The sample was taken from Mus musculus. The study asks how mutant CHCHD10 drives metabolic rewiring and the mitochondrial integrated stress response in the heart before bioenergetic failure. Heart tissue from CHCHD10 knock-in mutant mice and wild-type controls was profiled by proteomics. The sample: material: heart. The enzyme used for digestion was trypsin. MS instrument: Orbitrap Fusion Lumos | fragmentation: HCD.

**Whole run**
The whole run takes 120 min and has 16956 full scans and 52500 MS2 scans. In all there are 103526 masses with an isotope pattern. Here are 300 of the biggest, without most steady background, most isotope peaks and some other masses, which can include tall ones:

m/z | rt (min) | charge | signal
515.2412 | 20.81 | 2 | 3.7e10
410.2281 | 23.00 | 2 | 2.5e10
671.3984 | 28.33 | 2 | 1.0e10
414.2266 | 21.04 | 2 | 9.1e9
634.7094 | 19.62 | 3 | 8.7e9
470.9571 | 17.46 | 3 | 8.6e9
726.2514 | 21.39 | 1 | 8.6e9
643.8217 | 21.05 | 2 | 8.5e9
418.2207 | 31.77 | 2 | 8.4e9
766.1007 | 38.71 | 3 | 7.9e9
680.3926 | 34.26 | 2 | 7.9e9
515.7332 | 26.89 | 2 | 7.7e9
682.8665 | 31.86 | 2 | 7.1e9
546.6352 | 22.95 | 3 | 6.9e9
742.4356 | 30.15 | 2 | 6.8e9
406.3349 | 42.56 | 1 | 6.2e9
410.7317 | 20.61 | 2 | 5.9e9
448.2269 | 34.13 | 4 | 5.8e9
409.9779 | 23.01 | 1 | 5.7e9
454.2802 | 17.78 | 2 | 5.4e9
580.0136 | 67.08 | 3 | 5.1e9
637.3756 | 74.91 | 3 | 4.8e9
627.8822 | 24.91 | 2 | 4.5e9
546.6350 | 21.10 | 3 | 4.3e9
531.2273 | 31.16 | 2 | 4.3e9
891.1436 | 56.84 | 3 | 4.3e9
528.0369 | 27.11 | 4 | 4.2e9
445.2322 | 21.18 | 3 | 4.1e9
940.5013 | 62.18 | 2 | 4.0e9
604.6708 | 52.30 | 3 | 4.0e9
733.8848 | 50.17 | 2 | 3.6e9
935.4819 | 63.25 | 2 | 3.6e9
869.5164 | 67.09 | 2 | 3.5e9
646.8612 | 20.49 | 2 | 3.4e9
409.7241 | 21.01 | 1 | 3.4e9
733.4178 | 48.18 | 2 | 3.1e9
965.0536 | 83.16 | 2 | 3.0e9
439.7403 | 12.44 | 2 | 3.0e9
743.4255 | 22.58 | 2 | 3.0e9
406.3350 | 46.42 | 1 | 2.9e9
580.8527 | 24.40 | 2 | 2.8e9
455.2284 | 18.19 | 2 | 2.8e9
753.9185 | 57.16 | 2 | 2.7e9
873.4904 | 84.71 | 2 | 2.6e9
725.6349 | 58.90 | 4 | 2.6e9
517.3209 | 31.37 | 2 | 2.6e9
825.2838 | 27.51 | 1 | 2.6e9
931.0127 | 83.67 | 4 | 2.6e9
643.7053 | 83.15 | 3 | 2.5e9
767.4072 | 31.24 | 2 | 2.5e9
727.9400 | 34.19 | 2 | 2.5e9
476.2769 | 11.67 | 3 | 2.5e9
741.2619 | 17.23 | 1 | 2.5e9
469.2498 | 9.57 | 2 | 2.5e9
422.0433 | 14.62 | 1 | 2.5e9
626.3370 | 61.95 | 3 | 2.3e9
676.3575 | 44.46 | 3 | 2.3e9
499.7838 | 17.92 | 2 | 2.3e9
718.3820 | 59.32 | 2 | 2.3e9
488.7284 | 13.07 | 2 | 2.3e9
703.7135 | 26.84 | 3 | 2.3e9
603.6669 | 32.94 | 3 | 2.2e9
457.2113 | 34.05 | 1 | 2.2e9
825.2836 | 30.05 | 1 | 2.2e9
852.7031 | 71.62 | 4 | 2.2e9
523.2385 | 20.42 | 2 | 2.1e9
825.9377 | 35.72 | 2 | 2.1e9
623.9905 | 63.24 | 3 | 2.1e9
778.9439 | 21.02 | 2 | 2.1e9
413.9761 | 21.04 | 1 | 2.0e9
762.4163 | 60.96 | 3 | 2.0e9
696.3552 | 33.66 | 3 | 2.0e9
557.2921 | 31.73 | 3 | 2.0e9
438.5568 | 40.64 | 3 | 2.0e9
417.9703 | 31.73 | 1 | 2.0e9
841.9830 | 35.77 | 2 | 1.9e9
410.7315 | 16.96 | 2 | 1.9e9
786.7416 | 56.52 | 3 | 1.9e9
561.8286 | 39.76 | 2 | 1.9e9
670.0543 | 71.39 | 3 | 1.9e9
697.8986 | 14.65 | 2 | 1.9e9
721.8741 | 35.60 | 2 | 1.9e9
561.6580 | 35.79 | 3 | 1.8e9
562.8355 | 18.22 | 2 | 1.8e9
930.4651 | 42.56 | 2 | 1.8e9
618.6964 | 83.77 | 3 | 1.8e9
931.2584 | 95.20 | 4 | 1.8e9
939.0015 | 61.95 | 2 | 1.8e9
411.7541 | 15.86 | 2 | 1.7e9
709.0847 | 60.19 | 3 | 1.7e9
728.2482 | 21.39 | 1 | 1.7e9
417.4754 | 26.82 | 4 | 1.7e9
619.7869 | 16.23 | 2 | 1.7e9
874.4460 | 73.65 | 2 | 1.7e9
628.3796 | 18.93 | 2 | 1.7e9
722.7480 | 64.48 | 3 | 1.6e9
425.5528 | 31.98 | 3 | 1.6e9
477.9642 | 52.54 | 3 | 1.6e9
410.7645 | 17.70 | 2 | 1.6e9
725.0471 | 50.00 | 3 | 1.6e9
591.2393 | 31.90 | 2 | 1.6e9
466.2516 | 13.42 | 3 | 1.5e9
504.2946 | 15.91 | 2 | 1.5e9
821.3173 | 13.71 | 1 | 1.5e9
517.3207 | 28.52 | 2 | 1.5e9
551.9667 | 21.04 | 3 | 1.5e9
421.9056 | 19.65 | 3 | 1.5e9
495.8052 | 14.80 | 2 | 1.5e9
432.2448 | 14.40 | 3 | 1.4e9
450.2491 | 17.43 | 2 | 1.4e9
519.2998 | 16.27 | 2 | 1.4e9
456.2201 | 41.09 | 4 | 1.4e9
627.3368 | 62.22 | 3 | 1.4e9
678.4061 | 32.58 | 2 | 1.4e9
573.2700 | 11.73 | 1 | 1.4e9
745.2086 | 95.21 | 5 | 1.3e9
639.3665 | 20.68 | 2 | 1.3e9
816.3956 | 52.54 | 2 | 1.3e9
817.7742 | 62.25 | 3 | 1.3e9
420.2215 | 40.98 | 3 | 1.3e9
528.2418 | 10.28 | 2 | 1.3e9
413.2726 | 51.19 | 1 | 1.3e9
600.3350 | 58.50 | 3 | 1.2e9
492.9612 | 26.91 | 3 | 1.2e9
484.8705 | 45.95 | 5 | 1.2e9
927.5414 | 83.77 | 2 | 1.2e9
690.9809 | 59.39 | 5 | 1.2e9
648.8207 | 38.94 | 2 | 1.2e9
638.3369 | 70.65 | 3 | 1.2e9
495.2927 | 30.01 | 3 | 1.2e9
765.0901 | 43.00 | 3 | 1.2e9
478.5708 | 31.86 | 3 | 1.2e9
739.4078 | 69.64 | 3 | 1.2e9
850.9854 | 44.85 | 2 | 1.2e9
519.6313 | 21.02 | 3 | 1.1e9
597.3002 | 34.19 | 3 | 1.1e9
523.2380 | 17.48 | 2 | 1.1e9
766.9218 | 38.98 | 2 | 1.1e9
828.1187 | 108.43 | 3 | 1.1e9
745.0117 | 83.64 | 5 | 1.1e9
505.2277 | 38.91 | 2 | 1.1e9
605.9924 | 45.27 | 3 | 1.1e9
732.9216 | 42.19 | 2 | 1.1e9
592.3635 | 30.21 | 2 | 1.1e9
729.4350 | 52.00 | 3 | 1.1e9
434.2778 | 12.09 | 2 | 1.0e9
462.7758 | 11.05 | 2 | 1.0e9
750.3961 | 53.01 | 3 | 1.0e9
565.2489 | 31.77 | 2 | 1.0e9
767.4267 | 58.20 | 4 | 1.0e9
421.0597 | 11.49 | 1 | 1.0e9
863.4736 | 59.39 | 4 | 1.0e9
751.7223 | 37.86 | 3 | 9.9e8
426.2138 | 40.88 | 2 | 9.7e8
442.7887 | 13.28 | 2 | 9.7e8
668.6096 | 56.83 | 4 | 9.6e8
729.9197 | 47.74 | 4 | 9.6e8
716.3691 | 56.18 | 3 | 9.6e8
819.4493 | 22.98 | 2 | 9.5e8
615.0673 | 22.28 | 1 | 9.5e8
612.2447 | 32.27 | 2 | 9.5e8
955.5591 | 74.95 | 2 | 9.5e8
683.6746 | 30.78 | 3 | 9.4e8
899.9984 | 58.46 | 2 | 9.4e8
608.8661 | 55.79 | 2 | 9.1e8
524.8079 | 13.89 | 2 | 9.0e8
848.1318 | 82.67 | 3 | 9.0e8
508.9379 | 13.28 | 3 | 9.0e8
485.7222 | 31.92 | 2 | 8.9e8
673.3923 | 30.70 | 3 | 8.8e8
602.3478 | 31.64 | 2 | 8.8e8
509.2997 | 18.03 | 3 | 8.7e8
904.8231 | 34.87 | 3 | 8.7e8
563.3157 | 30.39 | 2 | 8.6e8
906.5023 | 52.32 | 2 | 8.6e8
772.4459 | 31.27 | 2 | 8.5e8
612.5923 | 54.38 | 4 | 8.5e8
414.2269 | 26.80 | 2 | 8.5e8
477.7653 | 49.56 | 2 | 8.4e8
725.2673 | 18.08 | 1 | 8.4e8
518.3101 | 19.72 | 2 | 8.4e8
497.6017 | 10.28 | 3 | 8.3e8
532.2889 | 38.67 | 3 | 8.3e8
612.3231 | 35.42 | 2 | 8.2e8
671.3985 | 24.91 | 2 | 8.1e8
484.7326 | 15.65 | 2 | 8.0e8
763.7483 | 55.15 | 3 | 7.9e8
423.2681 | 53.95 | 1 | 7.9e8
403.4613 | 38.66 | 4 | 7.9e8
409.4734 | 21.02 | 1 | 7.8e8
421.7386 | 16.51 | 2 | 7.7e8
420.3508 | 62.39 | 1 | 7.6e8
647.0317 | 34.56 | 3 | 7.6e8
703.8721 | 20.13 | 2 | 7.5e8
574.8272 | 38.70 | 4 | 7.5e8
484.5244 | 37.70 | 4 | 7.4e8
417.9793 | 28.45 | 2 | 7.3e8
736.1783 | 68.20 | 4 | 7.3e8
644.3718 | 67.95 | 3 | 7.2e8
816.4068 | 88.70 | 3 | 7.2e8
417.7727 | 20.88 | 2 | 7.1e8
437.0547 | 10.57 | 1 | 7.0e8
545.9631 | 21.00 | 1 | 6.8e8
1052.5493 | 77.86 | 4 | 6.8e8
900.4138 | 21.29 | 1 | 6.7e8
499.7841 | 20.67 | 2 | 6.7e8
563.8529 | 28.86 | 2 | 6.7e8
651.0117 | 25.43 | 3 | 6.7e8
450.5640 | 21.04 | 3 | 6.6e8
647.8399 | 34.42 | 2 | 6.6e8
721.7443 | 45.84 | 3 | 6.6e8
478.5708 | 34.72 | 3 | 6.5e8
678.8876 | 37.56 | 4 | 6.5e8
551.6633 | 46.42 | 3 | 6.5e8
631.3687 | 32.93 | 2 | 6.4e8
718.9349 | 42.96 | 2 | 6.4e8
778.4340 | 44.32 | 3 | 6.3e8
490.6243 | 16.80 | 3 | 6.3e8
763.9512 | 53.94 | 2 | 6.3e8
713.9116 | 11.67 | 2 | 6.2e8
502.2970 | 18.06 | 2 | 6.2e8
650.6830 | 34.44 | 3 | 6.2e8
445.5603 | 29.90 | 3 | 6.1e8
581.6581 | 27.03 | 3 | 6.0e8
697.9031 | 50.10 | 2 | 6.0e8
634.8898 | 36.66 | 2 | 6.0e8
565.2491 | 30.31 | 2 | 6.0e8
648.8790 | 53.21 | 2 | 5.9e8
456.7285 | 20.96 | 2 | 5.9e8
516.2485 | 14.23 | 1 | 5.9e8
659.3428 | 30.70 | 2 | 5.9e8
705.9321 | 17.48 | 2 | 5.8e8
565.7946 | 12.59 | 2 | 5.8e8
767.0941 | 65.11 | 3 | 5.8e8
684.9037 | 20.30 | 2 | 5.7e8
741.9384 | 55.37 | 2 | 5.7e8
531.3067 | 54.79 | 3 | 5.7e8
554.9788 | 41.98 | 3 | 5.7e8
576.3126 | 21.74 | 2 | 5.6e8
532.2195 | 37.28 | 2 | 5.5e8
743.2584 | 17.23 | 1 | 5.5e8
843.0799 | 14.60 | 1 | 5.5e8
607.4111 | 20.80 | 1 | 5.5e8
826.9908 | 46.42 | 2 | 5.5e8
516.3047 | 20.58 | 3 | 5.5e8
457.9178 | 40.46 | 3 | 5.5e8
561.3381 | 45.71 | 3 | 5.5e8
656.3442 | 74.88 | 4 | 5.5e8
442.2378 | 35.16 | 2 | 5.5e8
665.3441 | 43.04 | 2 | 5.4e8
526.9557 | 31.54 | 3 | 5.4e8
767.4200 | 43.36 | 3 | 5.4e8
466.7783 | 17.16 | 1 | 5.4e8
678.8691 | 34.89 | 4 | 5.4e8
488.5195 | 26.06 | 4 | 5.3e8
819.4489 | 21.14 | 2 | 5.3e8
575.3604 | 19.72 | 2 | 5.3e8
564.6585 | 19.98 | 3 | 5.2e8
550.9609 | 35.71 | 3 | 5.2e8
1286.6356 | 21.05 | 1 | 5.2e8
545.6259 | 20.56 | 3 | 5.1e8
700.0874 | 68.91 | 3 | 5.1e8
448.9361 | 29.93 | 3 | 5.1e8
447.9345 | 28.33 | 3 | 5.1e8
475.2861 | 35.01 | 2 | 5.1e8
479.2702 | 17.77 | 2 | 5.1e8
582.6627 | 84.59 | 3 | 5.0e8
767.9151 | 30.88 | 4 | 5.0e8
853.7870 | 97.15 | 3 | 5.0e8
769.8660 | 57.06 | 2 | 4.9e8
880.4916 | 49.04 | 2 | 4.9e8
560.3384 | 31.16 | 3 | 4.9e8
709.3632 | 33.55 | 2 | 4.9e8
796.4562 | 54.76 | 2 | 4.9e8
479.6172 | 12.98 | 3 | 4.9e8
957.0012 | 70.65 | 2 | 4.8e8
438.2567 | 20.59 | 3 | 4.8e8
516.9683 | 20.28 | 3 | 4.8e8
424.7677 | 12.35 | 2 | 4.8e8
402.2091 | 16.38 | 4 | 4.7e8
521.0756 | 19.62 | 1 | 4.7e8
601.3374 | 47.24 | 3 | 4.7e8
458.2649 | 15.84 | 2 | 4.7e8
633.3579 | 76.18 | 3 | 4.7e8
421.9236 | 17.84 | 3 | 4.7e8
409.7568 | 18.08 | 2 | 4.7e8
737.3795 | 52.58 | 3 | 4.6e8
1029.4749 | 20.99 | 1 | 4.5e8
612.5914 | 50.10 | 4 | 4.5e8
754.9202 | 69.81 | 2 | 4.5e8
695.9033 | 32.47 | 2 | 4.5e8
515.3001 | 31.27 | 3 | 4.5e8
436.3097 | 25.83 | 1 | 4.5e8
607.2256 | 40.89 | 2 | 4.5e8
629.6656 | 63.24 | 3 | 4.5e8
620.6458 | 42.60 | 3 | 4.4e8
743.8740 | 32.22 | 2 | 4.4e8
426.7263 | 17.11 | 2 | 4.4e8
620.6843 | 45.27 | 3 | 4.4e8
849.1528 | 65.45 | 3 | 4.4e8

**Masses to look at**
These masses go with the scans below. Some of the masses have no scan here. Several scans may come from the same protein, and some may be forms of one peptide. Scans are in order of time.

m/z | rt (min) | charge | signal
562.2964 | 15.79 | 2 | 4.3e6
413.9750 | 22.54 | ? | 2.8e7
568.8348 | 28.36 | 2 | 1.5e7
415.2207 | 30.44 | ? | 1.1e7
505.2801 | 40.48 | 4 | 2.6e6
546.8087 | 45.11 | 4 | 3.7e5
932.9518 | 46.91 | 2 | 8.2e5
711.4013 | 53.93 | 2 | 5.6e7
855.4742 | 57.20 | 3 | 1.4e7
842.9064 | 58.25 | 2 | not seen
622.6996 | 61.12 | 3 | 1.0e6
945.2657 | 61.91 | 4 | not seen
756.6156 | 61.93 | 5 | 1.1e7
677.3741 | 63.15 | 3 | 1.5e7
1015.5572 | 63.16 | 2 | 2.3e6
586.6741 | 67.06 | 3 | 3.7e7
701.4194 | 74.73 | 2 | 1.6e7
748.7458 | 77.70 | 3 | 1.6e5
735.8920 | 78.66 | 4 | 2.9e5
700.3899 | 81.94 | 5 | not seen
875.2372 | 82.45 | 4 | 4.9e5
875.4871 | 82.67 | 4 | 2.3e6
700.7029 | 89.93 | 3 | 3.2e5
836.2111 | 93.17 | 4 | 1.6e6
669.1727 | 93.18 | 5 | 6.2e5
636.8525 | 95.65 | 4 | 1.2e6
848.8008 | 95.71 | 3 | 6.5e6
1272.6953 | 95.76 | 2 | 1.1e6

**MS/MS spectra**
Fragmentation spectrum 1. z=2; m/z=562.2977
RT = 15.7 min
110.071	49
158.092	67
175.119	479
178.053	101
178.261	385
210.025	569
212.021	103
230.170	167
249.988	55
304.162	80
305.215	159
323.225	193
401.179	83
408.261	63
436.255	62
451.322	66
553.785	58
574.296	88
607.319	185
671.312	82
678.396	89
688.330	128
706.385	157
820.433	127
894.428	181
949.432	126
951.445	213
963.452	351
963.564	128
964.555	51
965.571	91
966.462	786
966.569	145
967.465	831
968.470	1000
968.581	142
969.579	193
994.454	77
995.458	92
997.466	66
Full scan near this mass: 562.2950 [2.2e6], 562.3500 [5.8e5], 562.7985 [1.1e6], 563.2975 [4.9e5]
Fragment ions:
175.119 y1
304.162 y2
574.296 y5
688.330 y6
436.255 b1
607.319 b3
706.385 b4
820.433 b5
158.092 y1-NH3
401.179 y3-NH3
671.312 y6-NH3
408.261 a1
678.396 a4
553.785 p-NH3++
305.215 whole tag
Suggested sequence: [TMTpro]-MNGVNER
Reliability: 99%
Alternative assignments: n/a
Source protein: Spectrin alpha chain, erythrocytic 1 (Spta1, P08032)

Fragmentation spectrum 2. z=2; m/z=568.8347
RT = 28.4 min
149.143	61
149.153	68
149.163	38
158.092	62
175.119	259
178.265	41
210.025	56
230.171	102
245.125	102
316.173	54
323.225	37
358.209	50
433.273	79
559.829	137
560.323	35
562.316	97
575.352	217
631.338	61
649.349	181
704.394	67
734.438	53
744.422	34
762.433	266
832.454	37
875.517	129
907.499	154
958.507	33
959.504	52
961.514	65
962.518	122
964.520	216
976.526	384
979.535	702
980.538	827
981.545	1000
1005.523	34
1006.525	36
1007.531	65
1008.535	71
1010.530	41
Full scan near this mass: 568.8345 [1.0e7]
Fragment ions:
175.119 y1
575.352 y5
704.394 y6
433.273 b1
562.316 b2
649.349 b3
762.433 b4
875.517 b5
158.092 y1-NH3
245.125 y2-NH3
358.209 y3-NH3
631.338 b3-H2O
744.422 b4-H2O
734.438 a4
559.829 p-H2O++
560.323 p-NH3++
Suggested sequence: [TMTpro]-QESLLSR
Reliability: 99%
Alternative assignments: n/a
Source protein: Spectrin alpha chain, erythrocytic 1 (Spta1, P08032)

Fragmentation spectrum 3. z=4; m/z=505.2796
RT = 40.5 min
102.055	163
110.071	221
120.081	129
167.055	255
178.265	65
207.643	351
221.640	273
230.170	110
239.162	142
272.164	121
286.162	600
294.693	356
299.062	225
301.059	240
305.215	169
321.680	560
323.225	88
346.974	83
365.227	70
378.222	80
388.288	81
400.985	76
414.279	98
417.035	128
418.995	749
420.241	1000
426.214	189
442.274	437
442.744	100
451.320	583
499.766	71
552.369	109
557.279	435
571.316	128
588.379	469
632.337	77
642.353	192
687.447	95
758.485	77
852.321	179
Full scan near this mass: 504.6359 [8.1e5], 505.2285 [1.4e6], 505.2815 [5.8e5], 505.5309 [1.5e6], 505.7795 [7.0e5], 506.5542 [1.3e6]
Fragment ions:
451.320 y1
588.379 y2
294.693 y2++
687.447 y3
758.485 y4
632.337 y8++
442.274 b1
221.640 b1++
571.316 b2
286.162 b2++
642.353 b3
321.680 b3++
378.222 b4++
442.744 b5++
499.766 b6++
557.279 b7++
414.279 a1
102.055 immonium E
110.071 immonium H
120.081 immonium F
305.215 whole tag
Suggested sequence: [TMTpro]-HEALENDFAVHK[TMTpro]
Reliability: 99%
Alternative assignments: n/a
Source protein: Spectrin alpha chain, erythrocytic 1 (Spta1, P08032)

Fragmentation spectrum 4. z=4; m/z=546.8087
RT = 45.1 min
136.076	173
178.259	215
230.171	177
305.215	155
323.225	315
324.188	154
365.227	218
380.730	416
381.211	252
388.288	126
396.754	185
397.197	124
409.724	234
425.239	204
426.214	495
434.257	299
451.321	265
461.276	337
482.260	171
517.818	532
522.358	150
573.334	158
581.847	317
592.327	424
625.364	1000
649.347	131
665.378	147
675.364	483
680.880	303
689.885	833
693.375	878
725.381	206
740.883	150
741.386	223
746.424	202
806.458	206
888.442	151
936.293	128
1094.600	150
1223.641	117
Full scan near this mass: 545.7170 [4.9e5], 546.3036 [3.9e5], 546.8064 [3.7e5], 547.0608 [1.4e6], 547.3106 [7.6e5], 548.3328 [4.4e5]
Fragment ions:
396.754 y4++
461.276 y5++
517.818 y6++
581.847 y7++
625.364 y8++
689.885 y9++
746.424 y10++
434.257 b1
592.327 b3
693.375 b4
806.458 b5
573.334 y7-NH3++
680.880 y9-H2O++
675.364 b4-H2O
665.378 a4
305.215 whole tag
Suggested sequence: [TMTpro]-ETGTLESQLEANK[TMTpro]R
Reliability: 99%
Alternative assignments: n/a
Source protein: Spectrin alpha chain, erythrocytic 1 (Spta1, P08032)

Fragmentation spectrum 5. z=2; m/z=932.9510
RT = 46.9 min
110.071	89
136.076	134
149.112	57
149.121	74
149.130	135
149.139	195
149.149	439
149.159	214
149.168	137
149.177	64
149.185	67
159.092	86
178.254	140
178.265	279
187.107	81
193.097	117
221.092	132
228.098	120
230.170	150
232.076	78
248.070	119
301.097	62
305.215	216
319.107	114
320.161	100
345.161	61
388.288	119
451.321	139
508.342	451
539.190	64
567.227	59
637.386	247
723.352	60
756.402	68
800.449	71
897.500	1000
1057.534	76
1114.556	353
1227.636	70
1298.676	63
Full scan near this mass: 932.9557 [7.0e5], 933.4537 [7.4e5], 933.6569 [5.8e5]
Fragment ions:
451.321 y1
508.342 y2
637.386 y3
800.449 y4
897.500 y5
1057.534 y6
1114.556 y7
1227.636 y8
1298.676 y9
221.092 b2
320.161 b3
567.227 b5
193.097 a2
187.107 int VS
232.076 int C[Carbamidomethyl]A
248.070 int SC[Carbamidomethyl]
301.097 int SC[Carbamidomethyl]A-H2O
319.107 int SC[Carbamidomethyl]A
345.161 int C[Carbamidomethyl]AL
136.076 immonium Y
305.215 whole tag
Suggested sequence: GYVSC[Carbamidomethyl]ALGC[Carbamidomethyl]PYEGK[TMTpro]
Reliability: 99%
Alternative assignments: n/a
Source protein: Hydroxymethylglutaryl-CoA lyase, mitochondrial (Hmgcl, P38060)

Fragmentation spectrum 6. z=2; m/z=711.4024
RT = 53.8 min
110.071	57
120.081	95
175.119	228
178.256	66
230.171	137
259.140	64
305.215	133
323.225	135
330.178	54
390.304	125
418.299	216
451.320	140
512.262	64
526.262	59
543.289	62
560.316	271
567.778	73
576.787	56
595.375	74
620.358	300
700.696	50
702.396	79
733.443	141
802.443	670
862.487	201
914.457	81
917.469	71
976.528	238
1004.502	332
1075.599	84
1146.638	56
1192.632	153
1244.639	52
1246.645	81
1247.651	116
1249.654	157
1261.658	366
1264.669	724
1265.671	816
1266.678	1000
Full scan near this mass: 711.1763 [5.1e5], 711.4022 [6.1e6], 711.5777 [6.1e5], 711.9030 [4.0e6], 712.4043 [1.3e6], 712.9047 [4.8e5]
Fragment ions:
175.119 y1
560.316 y5
802.443 y7
917.469 y8
1004.502 y9
418.299 b1
620.358 b3
733.443 b4
862.487 b5
976.528 b6
1075.599 b7
1146.638 b8
259.140 y2-NH3
330.178 y3-NH3
543.289 y5-NH3
390.304 a1
702.396 p-H2O++
305.215 whole tag
Suggested sequence: [TMTpro]-ISDLENVATR
Reliability: 99%
Alternative assignments: n/a
Source protein: Spectrin alpha chain, erythrocytic 1 (Spta1, P08032)

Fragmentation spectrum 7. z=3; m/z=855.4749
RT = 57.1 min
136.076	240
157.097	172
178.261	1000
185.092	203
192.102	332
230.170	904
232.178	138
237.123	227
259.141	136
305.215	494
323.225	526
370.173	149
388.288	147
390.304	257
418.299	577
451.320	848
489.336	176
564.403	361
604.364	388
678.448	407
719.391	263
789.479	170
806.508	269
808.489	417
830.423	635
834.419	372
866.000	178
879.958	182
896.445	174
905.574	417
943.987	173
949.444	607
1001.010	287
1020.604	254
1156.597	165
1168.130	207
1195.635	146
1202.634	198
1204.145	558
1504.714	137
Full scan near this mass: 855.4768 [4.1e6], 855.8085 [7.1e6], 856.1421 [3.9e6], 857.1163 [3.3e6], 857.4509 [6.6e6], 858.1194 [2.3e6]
Fragment ions:
451.320 y1
564.403 y2
678.448 y3
806.508 y4
905.574 y5
1020.604 y6
808.489 y8++
866.000 y9++
418.299 b1
489.336 b2
604.364 b3
719.391 b4
834.419 b5
949.444 b6
830.423 b9++
879.958 b10++
943.987 b11++
1001.010 b12++
789.479 y4-NH3
390.304 a1
136.076 immonium Y
305.215 whole tag
Suggested sequence: [TMTpro]-LADDDDYK[TMTpro]DVQNLK[TMTpro]
Reliability: 99%
Alternative assignments: n/a
Source protein: Spectrin alpha chain, erythrocytic 1 (Spta1, P08032)

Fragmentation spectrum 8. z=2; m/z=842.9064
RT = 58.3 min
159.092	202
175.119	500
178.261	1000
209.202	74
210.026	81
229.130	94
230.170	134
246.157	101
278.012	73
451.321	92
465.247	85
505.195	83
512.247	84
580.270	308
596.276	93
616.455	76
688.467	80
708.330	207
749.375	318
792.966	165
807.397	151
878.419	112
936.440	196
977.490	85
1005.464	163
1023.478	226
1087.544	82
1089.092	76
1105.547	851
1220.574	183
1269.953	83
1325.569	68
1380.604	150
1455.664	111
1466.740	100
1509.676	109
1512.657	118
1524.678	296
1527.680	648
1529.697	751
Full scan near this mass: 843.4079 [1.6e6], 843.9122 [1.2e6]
Fragment ions:
175.119 y1
246.157 y2
749.375 y6
878.419 y7
977.490 y8
1105.547 y9
1220.574 y10
465.247 b1
580.270 b2
708.330 b3
807.397 b4
936.440 b5
1023.478 b6
229.130 y2-NH3
1087.544 y9-H2O
1005.464 b6-H2O
159.092 immonium W
Suggested sequence: [TMTpro]-C[Carbamidomethyl]DQVESWMVAR
Reliability: 99%
Alternative assignments: n/a
Source protein: Spectrin alpha chain, erythrocytic 1 (Spta1, P08032)

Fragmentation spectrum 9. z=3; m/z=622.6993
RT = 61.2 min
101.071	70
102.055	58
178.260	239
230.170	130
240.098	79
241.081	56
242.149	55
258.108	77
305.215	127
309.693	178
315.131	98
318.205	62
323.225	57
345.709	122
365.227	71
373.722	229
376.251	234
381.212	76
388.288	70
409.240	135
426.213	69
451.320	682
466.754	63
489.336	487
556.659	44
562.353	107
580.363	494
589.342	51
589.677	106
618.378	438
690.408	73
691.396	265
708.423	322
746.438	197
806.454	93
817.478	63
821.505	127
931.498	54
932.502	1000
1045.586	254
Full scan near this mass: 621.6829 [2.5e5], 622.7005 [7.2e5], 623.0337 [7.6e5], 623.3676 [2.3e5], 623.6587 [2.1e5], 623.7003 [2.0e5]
Fragment ions:
451.320 y1
580.363 y2
708.423 y3
821.505 y4
376.251 b1
489.336 b2
618.378 b3
746.438 b4
817.478 b5
932.502 b6
1045.586 b7
562.353 y2-H2O
690.408 y3-H2O
691.396 y3-NH3
345.709 y3-H2O++
240.098 int EQ-H2O
242.149 int LQ
258.108 int EQ
315.131 int QAD
101.071 immonium Q
102.055 immonium E
305.215 whole tag
Suggested sequence: [TMTpro]-AIEQADLLQEK[TMTpro]
Reliability: 99%
Alternative assignments: n/a
Source protein: AP complex subunit sigma (Ap1s2, Q8BW87)

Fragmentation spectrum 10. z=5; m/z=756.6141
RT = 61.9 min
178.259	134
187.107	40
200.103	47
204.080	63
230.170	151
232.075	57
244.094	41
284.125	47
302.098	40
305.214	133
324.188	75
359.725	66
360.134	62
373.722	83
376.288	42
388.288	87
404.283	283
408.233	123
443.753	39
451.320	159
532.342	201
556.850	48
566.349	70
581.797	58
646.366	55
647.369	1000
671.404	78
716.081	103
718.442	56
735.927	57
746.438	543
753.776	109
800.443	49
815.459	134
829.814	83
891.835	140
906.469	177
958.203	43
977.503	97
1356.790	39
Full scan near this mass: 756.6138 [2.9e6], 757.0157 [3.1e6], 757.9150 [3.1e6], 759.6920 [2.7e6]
Fragment ions:
451.320 y1
566.349 y2
556.850 y4++
671.404 y6++
735.927 y7++
800.443 y8++
716.081 y10+++
753.776 y11+++
829.814 y13+++
891.835 y15+++
958.203 y17+++
404.283 b1
532.342 b2
647.369 b3
746.438 b4
906.469 b5
977.503 b6
376.288 a1
718.442 a4
200.103 int AQ
204.080 int C[Carbamidomethyl]A-CO
232.075 int C[Carbamidomethyl]A
244.094 int QD
302.098 int GED
360.134 int C[Carbamidomethyl]AQ
305.214 whole tag
Suggested sequence: [TMTpro]-VQDVC[Carbamidomethyl]AQGEDILNK[TMTpro]EETQNK[TMTpro]DK[TMTpro] selected as M+1
Reliability: 55%
Alternative assignments: [TMTpro]-VQDVC[Carbamidomethyl]AQGEDILN[Deamidated]K[TMTpro]EETQNK[TMTpro]DK[TMTpro] (prob. 40%)
Either deamidation, or the instrument picked a heavier isotope.
Source protein: Spectrin alpha chain, erythrocytic 1 (Spta1, P08032)

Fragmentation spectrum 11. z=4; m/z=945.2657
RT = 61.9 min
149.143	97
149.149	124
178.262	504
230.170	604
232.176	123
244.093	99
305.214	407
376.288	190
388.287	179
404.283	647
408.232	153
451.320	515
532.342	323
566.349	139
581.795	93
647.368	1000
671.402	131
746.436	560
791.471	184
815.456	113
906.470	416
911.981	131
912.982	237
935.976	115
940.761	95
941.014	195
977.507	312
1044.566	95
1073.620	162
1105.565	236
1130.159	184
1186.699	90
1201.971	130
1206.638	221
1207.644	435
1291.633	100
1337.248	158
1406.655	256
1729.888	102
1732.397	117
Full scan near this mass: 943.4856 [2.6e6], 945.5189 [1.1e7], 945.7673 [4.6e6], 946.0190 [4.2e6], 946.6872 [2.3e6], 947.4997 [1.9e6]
Fragment ions:
451.320 y1
566.349 y2
671.402 y6++
1073.620 y10++
1130.159 y11++
1186.699 y12++
791.471 y12+++
1337.248 y15++
1044.566 y19+++
404.283 b1
532.342 b2
647.368 b3
746.436 b4
906.470 b5
977.507 b6
1105.565 b7
1291.633 b9
1406.655 b10
376.288 a1
940.761 p-H2O++++
941.014 p-NH3++++
244.093 int QD
305.214 whole tag
Suggested sequence: [TMTpro]-VQDVC[Carbamidomethyl]AQGEDILNK[TMTpro]EETQNK[TMTpro]DK[TMTpro]
Reliability: 99%
Alternative assignments: n/a
Source protein: Spectrin alpha chain, erythrocytic 1 (Spta1, P08032)

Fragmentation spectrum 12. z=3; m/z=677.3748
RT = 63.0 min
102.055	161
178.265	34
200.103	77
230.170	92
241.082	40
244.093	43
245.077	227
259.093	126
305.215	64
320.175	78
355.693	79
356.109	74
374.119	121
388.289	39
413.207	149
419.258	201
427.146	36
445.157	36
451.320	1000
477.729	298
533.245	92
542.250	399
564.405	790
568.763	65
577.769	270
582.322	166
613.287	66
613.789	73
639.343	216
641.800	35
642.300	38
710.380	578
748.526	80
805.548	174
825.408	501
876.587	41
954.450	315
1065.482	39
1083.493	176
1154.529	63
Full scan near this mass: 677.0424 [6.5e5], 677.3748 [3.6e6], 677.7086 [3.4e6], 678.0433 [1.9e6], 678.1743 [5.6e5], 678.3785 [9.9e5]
Fragment ions:
451.320 y1
564.405 y2
748.526 y4
805.548 y5
876.587 y6
419.258 b1
582.322 b2
639.343 b3
710.380 b4
825.408 b5
954.450 b6
1083.493 b7
1154.529 b8
1065.482 b7-H2O
200.103 int AAG
241.082 int EE-H2O
244.093 int GAD
245.077 int DE
259.093 int EE
356.109 int DEE-H2O
374.119 int DEE
445.157 int ADEE
102.055 immonium E
305.215 whole tag
Suggested sequence: [TMTpro]-NYGADEEAAGALLK[TMTpro]
Reliability: 99%
Alternative assignments: n/a
Source protein: Spectrin alpha chain, erythrocytic 1 (Spta1, P08032)

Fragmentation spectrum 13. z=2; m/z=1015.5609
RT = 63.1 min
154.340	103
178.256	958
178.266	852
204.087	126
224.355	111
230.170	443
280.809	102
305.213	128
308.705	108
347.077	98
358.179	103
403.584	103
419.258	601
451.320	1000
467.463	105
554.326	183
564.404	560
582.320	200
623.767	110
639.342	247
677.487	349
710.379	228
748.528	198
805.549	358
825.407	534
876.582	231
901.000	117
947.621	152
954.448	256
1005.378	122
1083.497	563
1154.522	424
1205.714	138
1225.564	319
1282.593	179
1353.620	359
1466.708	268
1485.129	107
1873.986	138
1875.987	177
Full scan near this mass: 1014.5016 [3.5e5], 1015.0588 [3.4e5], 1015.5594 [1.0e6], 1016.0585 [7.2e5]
Same neutral mass as scan 12, at another charge and at about the same time. Recurring here: scan 12's b6, b7, b8, y1, y2, y4, y5 and y6.
Fragment ions:
451.320 y1
564.404 y2
677.487 y3
748.528 y4
805.549 y5
876.582 y6
947.621 y7
1205.714 y9
419.258 b1
582.320 b2
639.342 b3
710.379 b4
825.407 b5
954.448 b6
1083.497 b7
1154.522 b8
1225.564 b9
1282.593 b10
1353.620 b11
1466.708 b12
554.326 a2
305.213 whole tag
Suggested sequence: [TMTpro]-NYGADEEAAGALLK[TMTpro]
Reliability: 99%
Alternative assignments: n/a
Source protein: Spectrin alpha chain, erythrocytic 1 (Spta1, P08032)

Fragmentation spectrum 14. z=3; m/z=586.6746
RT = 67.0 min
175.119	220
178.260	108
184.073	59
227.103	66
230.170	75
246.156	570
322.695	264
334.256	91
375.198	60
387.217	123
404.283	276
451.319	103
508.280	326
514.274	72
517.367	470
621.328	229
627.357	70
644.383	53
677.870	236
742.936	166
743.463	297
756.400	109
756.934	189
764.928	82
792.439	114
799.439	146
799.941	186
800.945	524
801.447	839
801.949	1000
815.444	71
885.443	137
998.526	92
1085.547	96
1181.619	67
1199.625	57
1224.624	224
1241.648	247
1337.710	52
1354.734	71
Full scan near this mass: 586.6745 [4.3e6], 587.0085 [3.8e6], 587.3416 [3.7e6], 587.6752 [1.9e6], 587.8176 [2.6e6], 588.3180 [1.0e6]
Fragment ions:
175.119 y1
246.156 y2
375.198 y3
644.383 y5
322.695 y5++
387.217 y6++
508.280 y8++
1241.648 y10
621.328 y10++
1354.734 y11
677.870 y11++
404.283 b1
517.367 b2
743.463 b4
756.934 b10++
514.274 y4-NH3
627.357 y5-NH3
756.400 y6-NH3
885.443 y7-NH3
998.526 y8-NH3
1224.624 y10-NH3
1337.710 y11-NH3
227.103 int PE
Suggested sequence: [TMTpro]-VLPELEEIREAR
Reliability: 99%
Alternative assignments: n/a
Source protein: Spectrin alpha chain, erythrocytic 1 (Spta1, P08032)

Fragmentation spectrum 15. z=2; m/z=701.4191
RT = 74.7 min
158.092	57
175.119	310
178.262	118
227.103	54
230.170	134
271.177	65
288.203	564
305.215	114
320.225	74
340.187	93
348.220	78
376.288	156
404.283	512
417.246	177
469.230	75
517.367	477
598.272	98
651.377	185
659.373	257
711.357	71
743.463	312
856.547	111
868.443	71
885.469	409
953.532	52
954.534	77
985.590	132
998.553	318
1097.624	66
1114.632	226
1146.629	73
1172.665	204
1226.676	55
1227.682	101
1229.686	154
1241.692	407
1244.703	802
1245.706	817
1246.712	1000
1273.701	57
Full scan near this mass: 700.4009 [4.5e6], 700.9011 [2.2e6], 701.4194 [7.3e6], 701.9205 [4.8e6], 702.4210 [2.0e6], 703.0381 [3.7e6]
Compared with scan 14, this peptide measures about 356.18 Da lighter. Recurring here: scan 14's b1, b2, b4 and y1. Shifted by that mass: scan 14's y5 to 288.203 (y2 here), y10 to 885.469 (y7 here), y11 to 998.553 (y8 here).
Fragment ions:
175.119 y1
288.203 y2
417.246 y3
659.373 y5
885.469 y7
998.553 y8
404.283 b1
517.367 b2
743.463 b4
856.547 b5
985.590 b6
1114.632 b7
158.092 y1-NH3
271.177 y2-NH3
868.443 y7-NH3
376.288 a1
227.103 int PE
340.187 int LPE
469.230 int PELE
598.272 int PELEE
711.357 int PELEEI
305.215 whole tag
Suggested sequence: [TMTpro]-VLPELEEIR
Reliability: 99%
Alternative assignments: n/a
Source protein: Spectrin alpha chain, erythrocytic 1 (Spta1, P08032)

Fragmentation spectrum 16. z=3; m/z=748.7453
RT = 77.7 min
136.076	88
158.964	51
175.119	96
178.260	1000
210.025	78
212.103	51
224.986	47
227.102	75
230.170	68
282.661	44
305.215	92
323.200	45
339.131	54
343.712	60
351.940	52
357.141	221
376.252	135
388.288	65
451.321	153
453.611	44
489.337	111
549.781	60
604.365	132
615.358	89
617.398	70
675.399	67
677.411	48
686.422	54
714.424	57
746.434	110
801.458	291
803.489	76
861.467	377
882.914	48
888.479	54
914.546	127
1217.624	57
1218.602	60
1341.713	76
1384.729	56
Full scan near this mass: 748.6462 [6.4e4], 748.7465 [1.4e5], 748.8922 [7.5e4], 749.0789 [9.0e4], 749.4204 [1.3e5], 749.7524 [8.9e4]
Fragment ions:
175.119 y1
615.358 y5
714.424 y6
801.458 y7
914.546 y8
376.252 b1
489.337 b2
604.365 b3
675.399 b4
746.434 b5
861.467 b6
357.141 int DPGS
305.215 whole tag
Suggested sequence: [TMTpro]-ALN[Deamidated]AADPGSDLLSVQALQR
Reliability: 99%
Alternative assignments: n/a
Source protein: Spectrin alpha chain, erythrocytic 1 (Spta1, P08032)

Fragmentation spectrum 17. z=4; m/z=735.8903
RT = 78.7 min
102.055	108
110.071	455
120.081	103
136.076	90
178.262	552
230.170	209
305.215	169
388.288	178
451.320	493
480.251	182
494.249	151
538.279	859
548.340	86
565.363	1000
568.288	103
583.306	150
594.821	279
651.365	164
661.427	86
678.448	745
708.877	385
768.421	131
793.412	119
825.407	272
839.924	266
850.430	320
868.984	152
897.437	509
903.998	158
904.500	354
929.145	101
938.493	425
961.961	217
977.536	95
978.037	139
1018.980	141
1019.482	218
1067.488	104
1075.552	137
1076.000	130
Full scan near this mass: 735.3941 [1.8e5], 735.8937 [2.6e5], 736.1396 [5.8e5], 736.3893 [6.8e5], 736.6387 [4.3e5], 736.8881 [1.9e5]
Fragment ions:
451.320 y1
565.363 y2
678.448 y3
903.998 y14++
977.536 y15++
793.412 b4
850.430 b5
494.249 b6++
548.340 y2-NH3
661.427 y3-NH3
102.055 immonium E
110.071 immonium H
120.081 immonium F
305.215 whole tag
978.037 y15++ M+1
Suggested sequence: [TMTpro]-MVEEGHFAAEDIASRVESLNK[TMTpro]
Reliability: 90%
Alternative assignments: n/a
Source protein: Spectrin alpha chain, erythrocytic 1 (Spta1, P08032)

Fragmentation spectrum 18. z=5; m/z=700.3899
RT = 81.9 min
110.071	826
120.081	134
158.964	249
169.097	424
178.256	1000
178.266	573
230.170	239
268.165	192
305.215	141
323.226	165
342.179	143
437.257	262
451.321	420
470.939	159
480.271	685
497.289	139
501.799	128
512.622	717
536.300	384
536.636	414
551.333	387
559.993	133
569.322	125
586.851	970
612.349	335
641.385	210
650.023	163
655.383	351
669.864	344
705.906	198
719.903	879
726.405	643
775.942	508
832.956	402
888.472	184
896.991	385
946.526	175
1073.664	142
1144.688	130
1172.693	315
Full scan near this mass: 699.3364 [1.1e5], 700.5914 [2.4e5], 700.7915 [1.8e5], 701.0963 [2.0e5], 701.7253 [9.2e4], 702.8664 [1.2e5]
Fragment ions:
451.321 y1
612.349 y8++
669.864 y9++
726.405 y10++
775.942 y11++
832.956 y12++
896.991 y13++
946.526 y14++
501.799 b6++
551.333 b7++
1172.693 b8
586.851 b8++
655.383 b9++
437.257 b9+++
719.903 b10++
480.271 b10+++
512.622 b11+++
536.300 b12+++
569.322 b13+++
650.023 b15+++
888.472 b22+++
169.097 int PA
268.165 int PAV
342.179 int VQN
110.071 immonium H
305.215 whole tag
536.636 b12+++ M+1
Suggested sequence: [TMTpro]-RLEGELVAHEPAVQNVLDTAESLRDK[TMTpro]
Reliability: 99%
Alternative assignments: n/a
Source protein: Spectrin alpha chain, erythrocytic 1 (Spta1, P08032)

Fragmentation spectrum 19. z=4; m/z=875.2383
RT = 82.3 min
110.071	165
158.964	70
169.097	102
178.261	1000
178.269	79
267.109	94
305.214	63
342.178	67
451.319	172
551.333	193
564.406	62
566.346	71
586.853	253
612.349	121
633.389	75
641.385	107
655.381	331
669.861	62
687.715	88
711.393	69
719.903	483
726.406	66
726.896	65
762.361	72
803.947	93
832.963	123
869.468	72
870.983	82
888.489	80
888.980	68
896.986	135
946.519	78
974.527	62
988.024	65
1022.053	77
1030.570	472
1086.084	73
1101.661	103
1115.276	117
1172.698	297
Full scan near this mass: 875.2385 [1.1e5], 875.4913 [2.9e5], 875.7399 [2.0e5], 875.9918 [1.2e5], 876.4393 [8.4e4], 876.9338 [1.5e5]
The same neutral mass as scan 18, in a different charge state and at about the same time. Recurring here: that scan's b10++, y1, y8++, y9++, y10++, y12++, y13++ and y14++.
Fragment ions:
451.319 y1
566.346 y2
612.349 y8++
669.861 y9++
726.406 y10++
832.963 y12++
896.986 y13++
946.519 y14++
1030.570 y16++
1101.661 b7
551.333 b7++
1172.698 b8
586.853 b8++
655.381 b9++
719.903 b10++
803.947 b12++
974.527 b15++
1022.053 y16-NH3++
1086.084 y17-H2O++
711.393 b10-NH3++
870.983 p-NH3++++
169.097 int PA
267.109 int HE
342.178 int VQN
110.071 immonium H
305.214 whole tag
Suggested sequence: [TMTpro]-RLEGELVAHEPAVQNVLDTAESLRDK[TMTpro]
Reliability: 99%
Alternative assignments: n/a
Source protein: Spectrin alpha chain, erythrocytic 1 (Spta1, P08032)

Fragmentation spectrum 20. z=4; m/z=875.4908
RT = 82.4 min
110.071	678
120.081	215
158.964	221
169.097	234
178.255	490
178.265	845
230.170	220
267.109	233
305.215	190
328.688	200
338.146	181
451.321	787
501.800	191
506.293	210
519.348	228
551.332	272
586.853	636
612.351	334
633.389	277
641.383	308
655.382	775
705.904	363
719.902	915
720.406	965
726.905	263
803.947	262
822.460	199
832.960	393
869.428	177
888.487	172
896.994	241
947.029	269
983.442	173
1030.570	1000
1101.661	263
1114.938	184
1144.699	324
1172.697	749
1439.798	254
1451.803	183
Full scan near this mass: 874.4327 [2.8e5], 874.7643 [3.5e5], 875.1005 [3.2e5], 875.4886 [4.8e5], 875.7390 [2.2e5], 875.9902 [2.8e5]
Fragment ions:
451.321 y1
612.351 y8++
1451.803 y10
832.960 y12++
896.994 y13++
1030.570 y16++
501.800 b6++
1101.661 b7
551.332 b7++
1172.697 b8
586.853 b8++
655.382 b9++
719.902 b10++
803.947 b12++
1144.699 a8
169.097 int PA
267.109 int HE
338.146 int AHE
110.071 immonium H
305.215 whole tag
720.406 b10++ M+1
Suggested sequence: [TMTpro]-RLEGELVAHEPAVQNVLDTAESLRDK[TMTpro] selected as M+1
Reliability: 90%
Alternative assignments: n/a
Source protein: Spectrin alpha chain, erythrocytic 1 (Spta1, P08032)

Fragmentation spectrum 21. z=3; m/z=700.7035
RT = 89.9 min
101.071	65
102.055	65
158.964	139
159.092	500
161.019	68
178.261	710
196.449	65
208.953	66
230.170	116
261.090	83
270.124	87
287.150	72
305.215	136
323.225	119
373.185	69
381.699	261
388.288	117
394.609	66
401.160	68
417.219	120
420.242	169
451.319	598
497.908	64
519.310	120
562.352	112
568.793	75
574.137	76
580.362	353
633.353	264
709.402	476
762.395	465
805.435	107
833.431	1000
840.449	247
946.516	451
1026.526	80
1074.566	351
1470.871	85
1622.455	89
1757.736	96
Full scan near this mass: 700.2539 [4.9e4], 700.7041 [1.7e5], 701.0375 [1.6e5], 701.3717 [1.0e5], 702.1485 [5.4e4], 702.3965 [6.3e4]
Fragment ions:
451.319 y1
580.362 y2
709.402 y3
840.449 y4
1026.526 y5
420.242 b1
519.310 b2
633.353 b3
762.395 b4
833.431 b5
946.516 b6
1074.566 b7
562.352 y2-H2O
568.793 y6-H2O++
805.435 a5
261.090 int ME
101.071 immonium Q
102.055 immonium E
159.092 immonium W
305.215 whole tag
Suggested sequence: [TMTpro]-DVNEAIQWMEEK[TMTpro]
Reliability: 99%
Alternative assignments: n/a
Source protein: Spectrin alpha chain, erythrocytic 1 (Spta1, P08032)

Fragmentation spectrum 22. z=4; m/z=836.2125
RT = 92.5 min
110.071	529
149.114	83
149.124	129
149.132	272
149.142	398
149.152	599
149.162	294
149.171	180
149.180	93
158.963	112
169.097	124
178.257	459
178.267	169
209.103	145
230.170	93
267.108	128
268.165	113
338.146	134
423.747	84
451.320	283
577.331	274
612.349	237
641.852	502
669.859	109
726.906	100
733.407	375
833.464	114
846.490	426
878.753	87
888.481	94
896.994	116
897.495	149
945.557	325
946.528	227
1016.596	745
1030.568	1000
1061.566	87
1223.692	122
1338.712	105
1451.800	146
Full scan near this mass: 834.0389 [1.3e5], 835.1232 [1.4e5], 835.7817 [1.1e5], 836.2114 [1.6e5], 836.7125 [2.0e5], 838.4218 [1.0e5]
Compared with scan 18, this peptide measures about 156.09 Da lighter. The peaks in common include scan 18's y1, y8++, y9++, y13++ and y14++. Moved by the same mass, divided by the ion's charge: that scan's b8 to 1016.596 (b7 here), b9++ to 577.331 (b8++ here), b10++ to 641.852 (b9++ here).
Fragment ions:
451.320 y1
1223.692 y8
612.349 y8++
1338.712 y9
669.859 y9++
1451.800 y10
896.994 y13++
946.528 y14++
1030.568 y16++
733.407 b4
846.490 b5
945.557 b6
1016.596 b7
577.331 b8++
641.852 b9++
888.481 y13-NH3++
169.097 int PA
209.103 int AH
267.108 int HE
268.165 int PAV
338.146 int AHE
110.071 immonium H
897.495 y13++ M+1
Suggested sequence: [TMTpro]-LEGELVAHEPAVQNVLDTAESLRDK[TMTpro]
Reliability: 99%
Alternative assignments: n/a
Source protein: Spectrin alpha chain, erythrocytic 1 (Spta1, P08032)

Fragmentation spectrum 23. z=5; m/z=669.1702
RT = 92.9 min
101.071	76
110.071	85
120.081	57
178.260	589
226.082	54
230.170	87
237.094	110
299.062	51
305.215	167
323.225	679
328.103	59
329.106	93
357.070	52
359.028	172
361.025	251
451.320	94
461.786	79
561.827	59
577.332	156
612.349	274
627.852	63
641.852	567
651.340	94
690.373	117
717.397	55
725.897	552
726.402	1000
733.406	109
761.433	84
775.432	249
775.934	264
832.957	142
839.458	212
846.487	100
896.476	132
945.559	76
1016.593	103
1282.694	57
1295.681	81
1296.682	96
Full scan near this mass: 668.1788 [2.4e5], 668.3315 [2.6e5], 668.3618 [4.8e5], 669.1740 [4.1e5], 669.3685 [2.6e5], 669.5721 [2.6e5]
Same neutral mass as scan 22, at another charge and at about the same time. Shared peaks include scan 22's b4, b5, b6, b7, b8++, b9++, y1 and y8++.
Fragment ions:
451.320 y1
461.786 y5++
561.827 y7++
612.349 y8++
726.402 y10++
775.934 y11++
832.957 y12++
733.406 b4
846.487 b5
945.559 b6
1016.593 b7
577.332 b8++
1282.694 b9
641.852 b9++
690.373 b10++
725.897 b11++
775.432 b12++
839.458 b13++
896.476 b14++
717.397 y10-H2O++
1296.682 y21-NH3++
101.071 immonium Q
110.071 immonium H
305.215 whole tag
Suggested sequence: [TMTpro]-LEGELVAHEPAVQNVLDTAESLRDK[TMTpro]
Reliability: 99%
Alternative assignments: n/a
Source protein: Spectrin alpha chain, erythrocytic 1 (Spta1, P08032)

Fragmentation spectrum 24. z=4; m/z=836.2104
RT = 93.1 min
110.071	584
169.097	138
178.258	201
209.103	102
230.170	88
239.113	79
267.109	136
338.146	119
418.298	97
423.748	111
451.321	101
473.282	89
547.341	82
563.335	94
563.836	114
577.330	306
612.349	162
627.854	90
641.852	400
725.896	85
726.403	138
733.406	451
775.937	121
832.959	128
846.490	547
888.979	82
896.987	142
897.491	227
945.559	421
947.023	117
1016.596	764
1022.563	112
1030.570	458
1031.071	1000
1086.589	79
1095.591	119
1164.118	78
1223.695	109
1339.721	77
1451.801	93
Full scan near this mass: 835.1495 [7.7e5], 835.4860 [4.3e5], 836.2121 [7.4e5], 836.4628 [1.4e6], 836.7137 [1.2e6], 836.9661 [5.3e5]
Same neutral mass as scan 23, at another charge and at about the same time. Recurring here: scan 23's b8++, b9++, b11++, y1, y8++, y10++, y11++ and y12++.
Fragment ions:
451.321 y1
1223.695 y8
612.349 y8++
1451.801 y10
726.403 y10++
775.937 y11++
832.959 y12++
896.987 y13++
1030.570 y16++
418.298 b1
547.341 b2
733.406 b4
846.490 b5
945.559 b6
1016.596 b7
577.330 b8++
641.852 b9++
725.896 b11++
169.097 int PA
209.103 int AH
239.113 int HE-CO
267.109 int HE
338.146 int AHE
110.071 immonium H
897.491 y13++ M+1
1031.071 y16++ M+1
Suggested sequence: [TMTpro]-LEGELVAHEPAVQNVLDTAESLRDK[TMTpro]
Reliability: 99%
Alternative assignments: n/a
Source protein: Spectrin alpha chain, erythrocytic 1 (Spta1, P08032)

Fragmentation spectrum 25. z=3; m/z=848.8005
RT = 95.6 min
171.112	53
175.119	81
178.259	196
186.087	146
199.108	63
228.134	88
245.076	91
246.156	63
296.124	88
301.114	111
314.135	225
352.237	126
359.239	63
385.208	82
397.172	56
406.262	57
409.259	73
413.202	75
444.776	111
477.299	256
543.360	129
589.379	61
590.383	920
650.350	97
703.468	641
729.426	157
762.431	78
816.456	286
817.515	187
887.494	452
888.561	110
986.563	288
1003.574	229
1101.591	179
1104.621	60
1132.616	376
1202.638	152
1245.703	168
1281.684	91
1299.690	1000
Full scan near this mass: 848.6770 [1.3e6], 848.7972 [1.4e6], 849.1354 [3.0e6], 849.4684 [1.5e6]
Fragment ions:
175.119 y1
246.156 y2
359.239 y3
543.360 y5
729.426 y7
816.456 y8
887.494 y9
986.563 y10
1101.591 y11
1202.638 y12
1299.690 y13
650.350 y13++
406.262 b1
477.299 b2
590.383 b3
703.468 b4
817.515 b5
1003.574 b7
1132.616 b8
1245.703 b9
1281.684 y13-H2O
1104.621 a8
171.112 int VA
186.087 int NA
199.108 int PT
228.134 int IN
245.076 int DE
296.124 int PTD-H2O
301.114 int NAD
314.135 int PTD
413.202 int PTDV
Suggested sequence: [TMTpro]-TALINADELPTDVASGEALLAR
Reliability: 99%
Alternative assignments: n/a
Source protein: Spectrin alpha chain, erythrocytic 1 (Spta1, P08032)

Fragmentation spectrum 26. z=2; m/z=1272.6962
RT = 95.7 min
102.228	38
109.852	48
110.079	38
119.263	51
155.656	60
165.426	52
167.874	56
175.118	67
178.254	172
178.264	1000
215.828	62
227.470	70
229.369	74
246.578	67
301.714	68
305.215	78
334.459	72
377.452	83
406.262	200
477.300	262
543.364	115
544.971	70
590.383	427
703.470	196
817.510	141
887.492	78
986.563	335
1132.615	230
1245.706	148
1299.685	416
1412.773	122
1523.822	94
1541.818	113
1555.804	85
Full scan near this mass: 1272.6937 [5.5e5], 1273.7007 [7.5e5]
The same neutral mass as scan 25, at another charge and at about the same time. Recurring here: scan 25's b5, b8, b9, y1, y5, y9, y10 and y13.
Fragment ions:
175.118 y1
543.364 y5
887.492 y9
986.563 y10
1299.685 y13
1412.773 y14
1541.818 y15
406.262 b1
477.300 b2
590.383 b3
703.470 b4
817.510 b5
1132.615 b8
1245.706 b9
1523.822 y15-H2O
305.215 whole tag
Suggested sequence: [TMTpro]-TALINADELPTDVASGEALLAR
Reliability: 99%
Alternative assignments: n/a
Source protein: Spectrin alpha chain, erythrocytic 1 (Spta1, P08032)

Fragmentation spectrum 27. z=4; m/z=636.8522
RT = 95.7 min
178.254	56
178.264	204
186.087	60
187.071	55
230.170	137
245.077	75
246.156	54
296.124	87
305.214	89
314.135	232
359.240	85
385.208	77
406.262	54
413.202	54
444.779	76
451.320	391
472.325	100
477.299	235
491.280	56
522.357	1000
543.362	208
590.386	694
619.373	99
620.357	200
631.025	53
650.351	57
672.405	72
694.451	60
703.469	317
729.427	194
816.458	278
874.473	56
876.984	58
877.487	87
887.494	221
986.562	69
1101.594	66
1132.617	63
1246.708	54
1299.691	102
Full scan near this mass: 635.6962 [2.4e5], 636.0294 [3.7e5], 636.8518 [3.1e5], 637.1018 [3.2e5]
Same neutral mass as scan 25, at another charge and at about the same time. Recurring here: scan 25's y5, y7, y8, y9, y10, y11, y13 and y13++.
Fragment ions:
246.156 y2
359.240 y3
472.325 y4
543.362 y5
672.405 y6
729.427 y7
816.458 y8
887.494 y9
986.562 y10
1101.594 y11
1299.691 y13
650.351 y13++
406.262 b1
477.299 b2
590.386 b3
703.469 b4
1132.617 b8
186.087 int NA
187.071 int AD
245.077 int DE
296.124 int PTD-H2O
314.135 int PTD
413.202 int PTDV
305.214 whole tag
Suggested sequence: [TMTpro]-TALINADELPTDVASGEALLAR
Reliability: 99%
Alternative assignments: n/a
Source protein: Spectrin alpha chain, erythrocytic 1 (Spta1, P08032)

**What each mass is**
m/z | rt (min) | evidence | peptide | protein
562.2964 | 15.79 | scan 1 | [TMTpro]-MNGVNER | Spta1
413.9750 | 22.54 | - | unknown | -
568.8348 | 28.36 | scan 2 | [TMTpro]-QESLLSR | Spta1
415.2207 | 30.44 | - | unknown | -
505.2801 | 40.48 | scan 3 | [TMTpro]-HEALENDFAVHK[TMTpro] | Spta1
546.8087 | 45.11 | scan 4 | [TMTpro]-ETGTLESQLEANK[TMTpro]R | Spta1
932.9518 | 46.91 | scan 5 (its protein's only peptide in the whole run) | GYVSC[Carbamidomethyl]ALGC[Carbamidomethyl]PYEGK[TMTpro] | Hmgcl (rests on one peptide)
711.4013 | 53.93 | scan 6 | [TMTpro]-ISDLENVATR | Spta1
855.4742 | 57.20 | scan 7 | [TMTpro]-LADDDDYK[TMTpro]DVQNLK[TMTpro] | Spta1
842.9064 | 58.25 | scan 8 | [TMTpro]-C[Carbamidomethyl]DQVESWMVAR | Spta1
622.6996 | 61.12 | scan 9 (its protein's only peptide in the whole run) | [TMTpro]-AIEQADLLQEK[TMTpro] | Ap1s2 (rests on one peptide)
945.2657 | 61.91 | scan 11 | [TMTpro]-VQDVC[Carbamidomethyl]AQGEDILNK[TMTpro]EETQNK[TMTpro]DK[TMTpro] | Spta1
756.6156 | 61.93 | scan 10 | [TMTpro]-VQDVC[Carbamidomethyl]AQGEDILNK[TMTpro]EETQNK[TMTpro]DK[TMTpro] selected as M+1 (uncertain) | Spta1
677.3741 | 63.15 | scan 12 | [TMTpro]-NYGADEEAAGALLK[TMTpro] | Spta1
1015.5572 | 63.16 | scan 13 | [TMTpro]-NYGADEEAAGALLK[TMTpro] | Spta1
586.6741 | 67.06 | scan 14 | [TMTpro]-VLPELEEIREAR | Spta1
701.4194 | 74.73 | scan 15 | [TMTpro]-VLPELEEIR | Spta1
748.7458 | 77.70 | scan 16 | [TMTpro]-ALN[Deamidated]AADPGSDLLSVQALQR | Spta1
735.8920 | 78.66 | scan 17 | [TMTpro]-MVEEGHFAAEDIASRVESLNK[TMTpro] | Spta1
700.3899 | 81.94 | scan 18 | [TMTpro]-RLEGELVAHEPAVQNVLDTAESLRDK[TMTpro] | Spta1
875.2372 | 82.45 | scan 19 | [TMTpro]-RLEGELVAHEPAVQNVLDTAESLRDK[TMTpro] | Spta1
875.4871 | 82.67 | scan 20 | [TMTpro]-RLEGELVAHEPAVQNVLDTAESLRDK[TMTpro] selected as M+1 | Spta1
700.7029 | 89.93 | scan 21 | [TMTpro]-DVNEAIQWMEEK[TMTpro] | Spta1
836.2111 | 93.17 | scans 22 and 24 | [TMTpro]-LEGELVAHEPAVQNVLDTAESLRDK[TMTpro] | Spta1
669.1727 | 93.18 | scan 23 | [TMTpro]-LEGELVAHEPAVQNVLDTAESLRDK[TMTpro] | Spta1
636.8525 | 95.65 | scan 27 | [TMTpro]-TALINADELPTDVASGEALLAR | Spta1
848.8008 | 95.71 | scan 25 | [TMTpro]-TALINADELPTDVASGEALLAR | Spta1
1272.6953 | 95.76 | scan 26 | [TMTpro]-TALINADELPTDVASGEALLAR | Spta1

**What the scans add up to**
- Scans 1, 2, 3, 4, 6, 7, 8, 10, 11, 12, 13, 14, 15, 16, 17, 18, 19, 20, 21, 22, 23, 24, 25, 26 and 27: 17 peptides of Spectrin alpha chain, erythrocytic 1 (Spta1, P08032). These scans cover residues 105-116, 270-281, 388-409, 602-615, 766-772, 857-877, 924-937, 1203-1221, 1402-1412, 1448-1457, 1686-1692, 1755-1780, 1859-1870, 1873-1894 and 2184-2197 of its 2415 residues.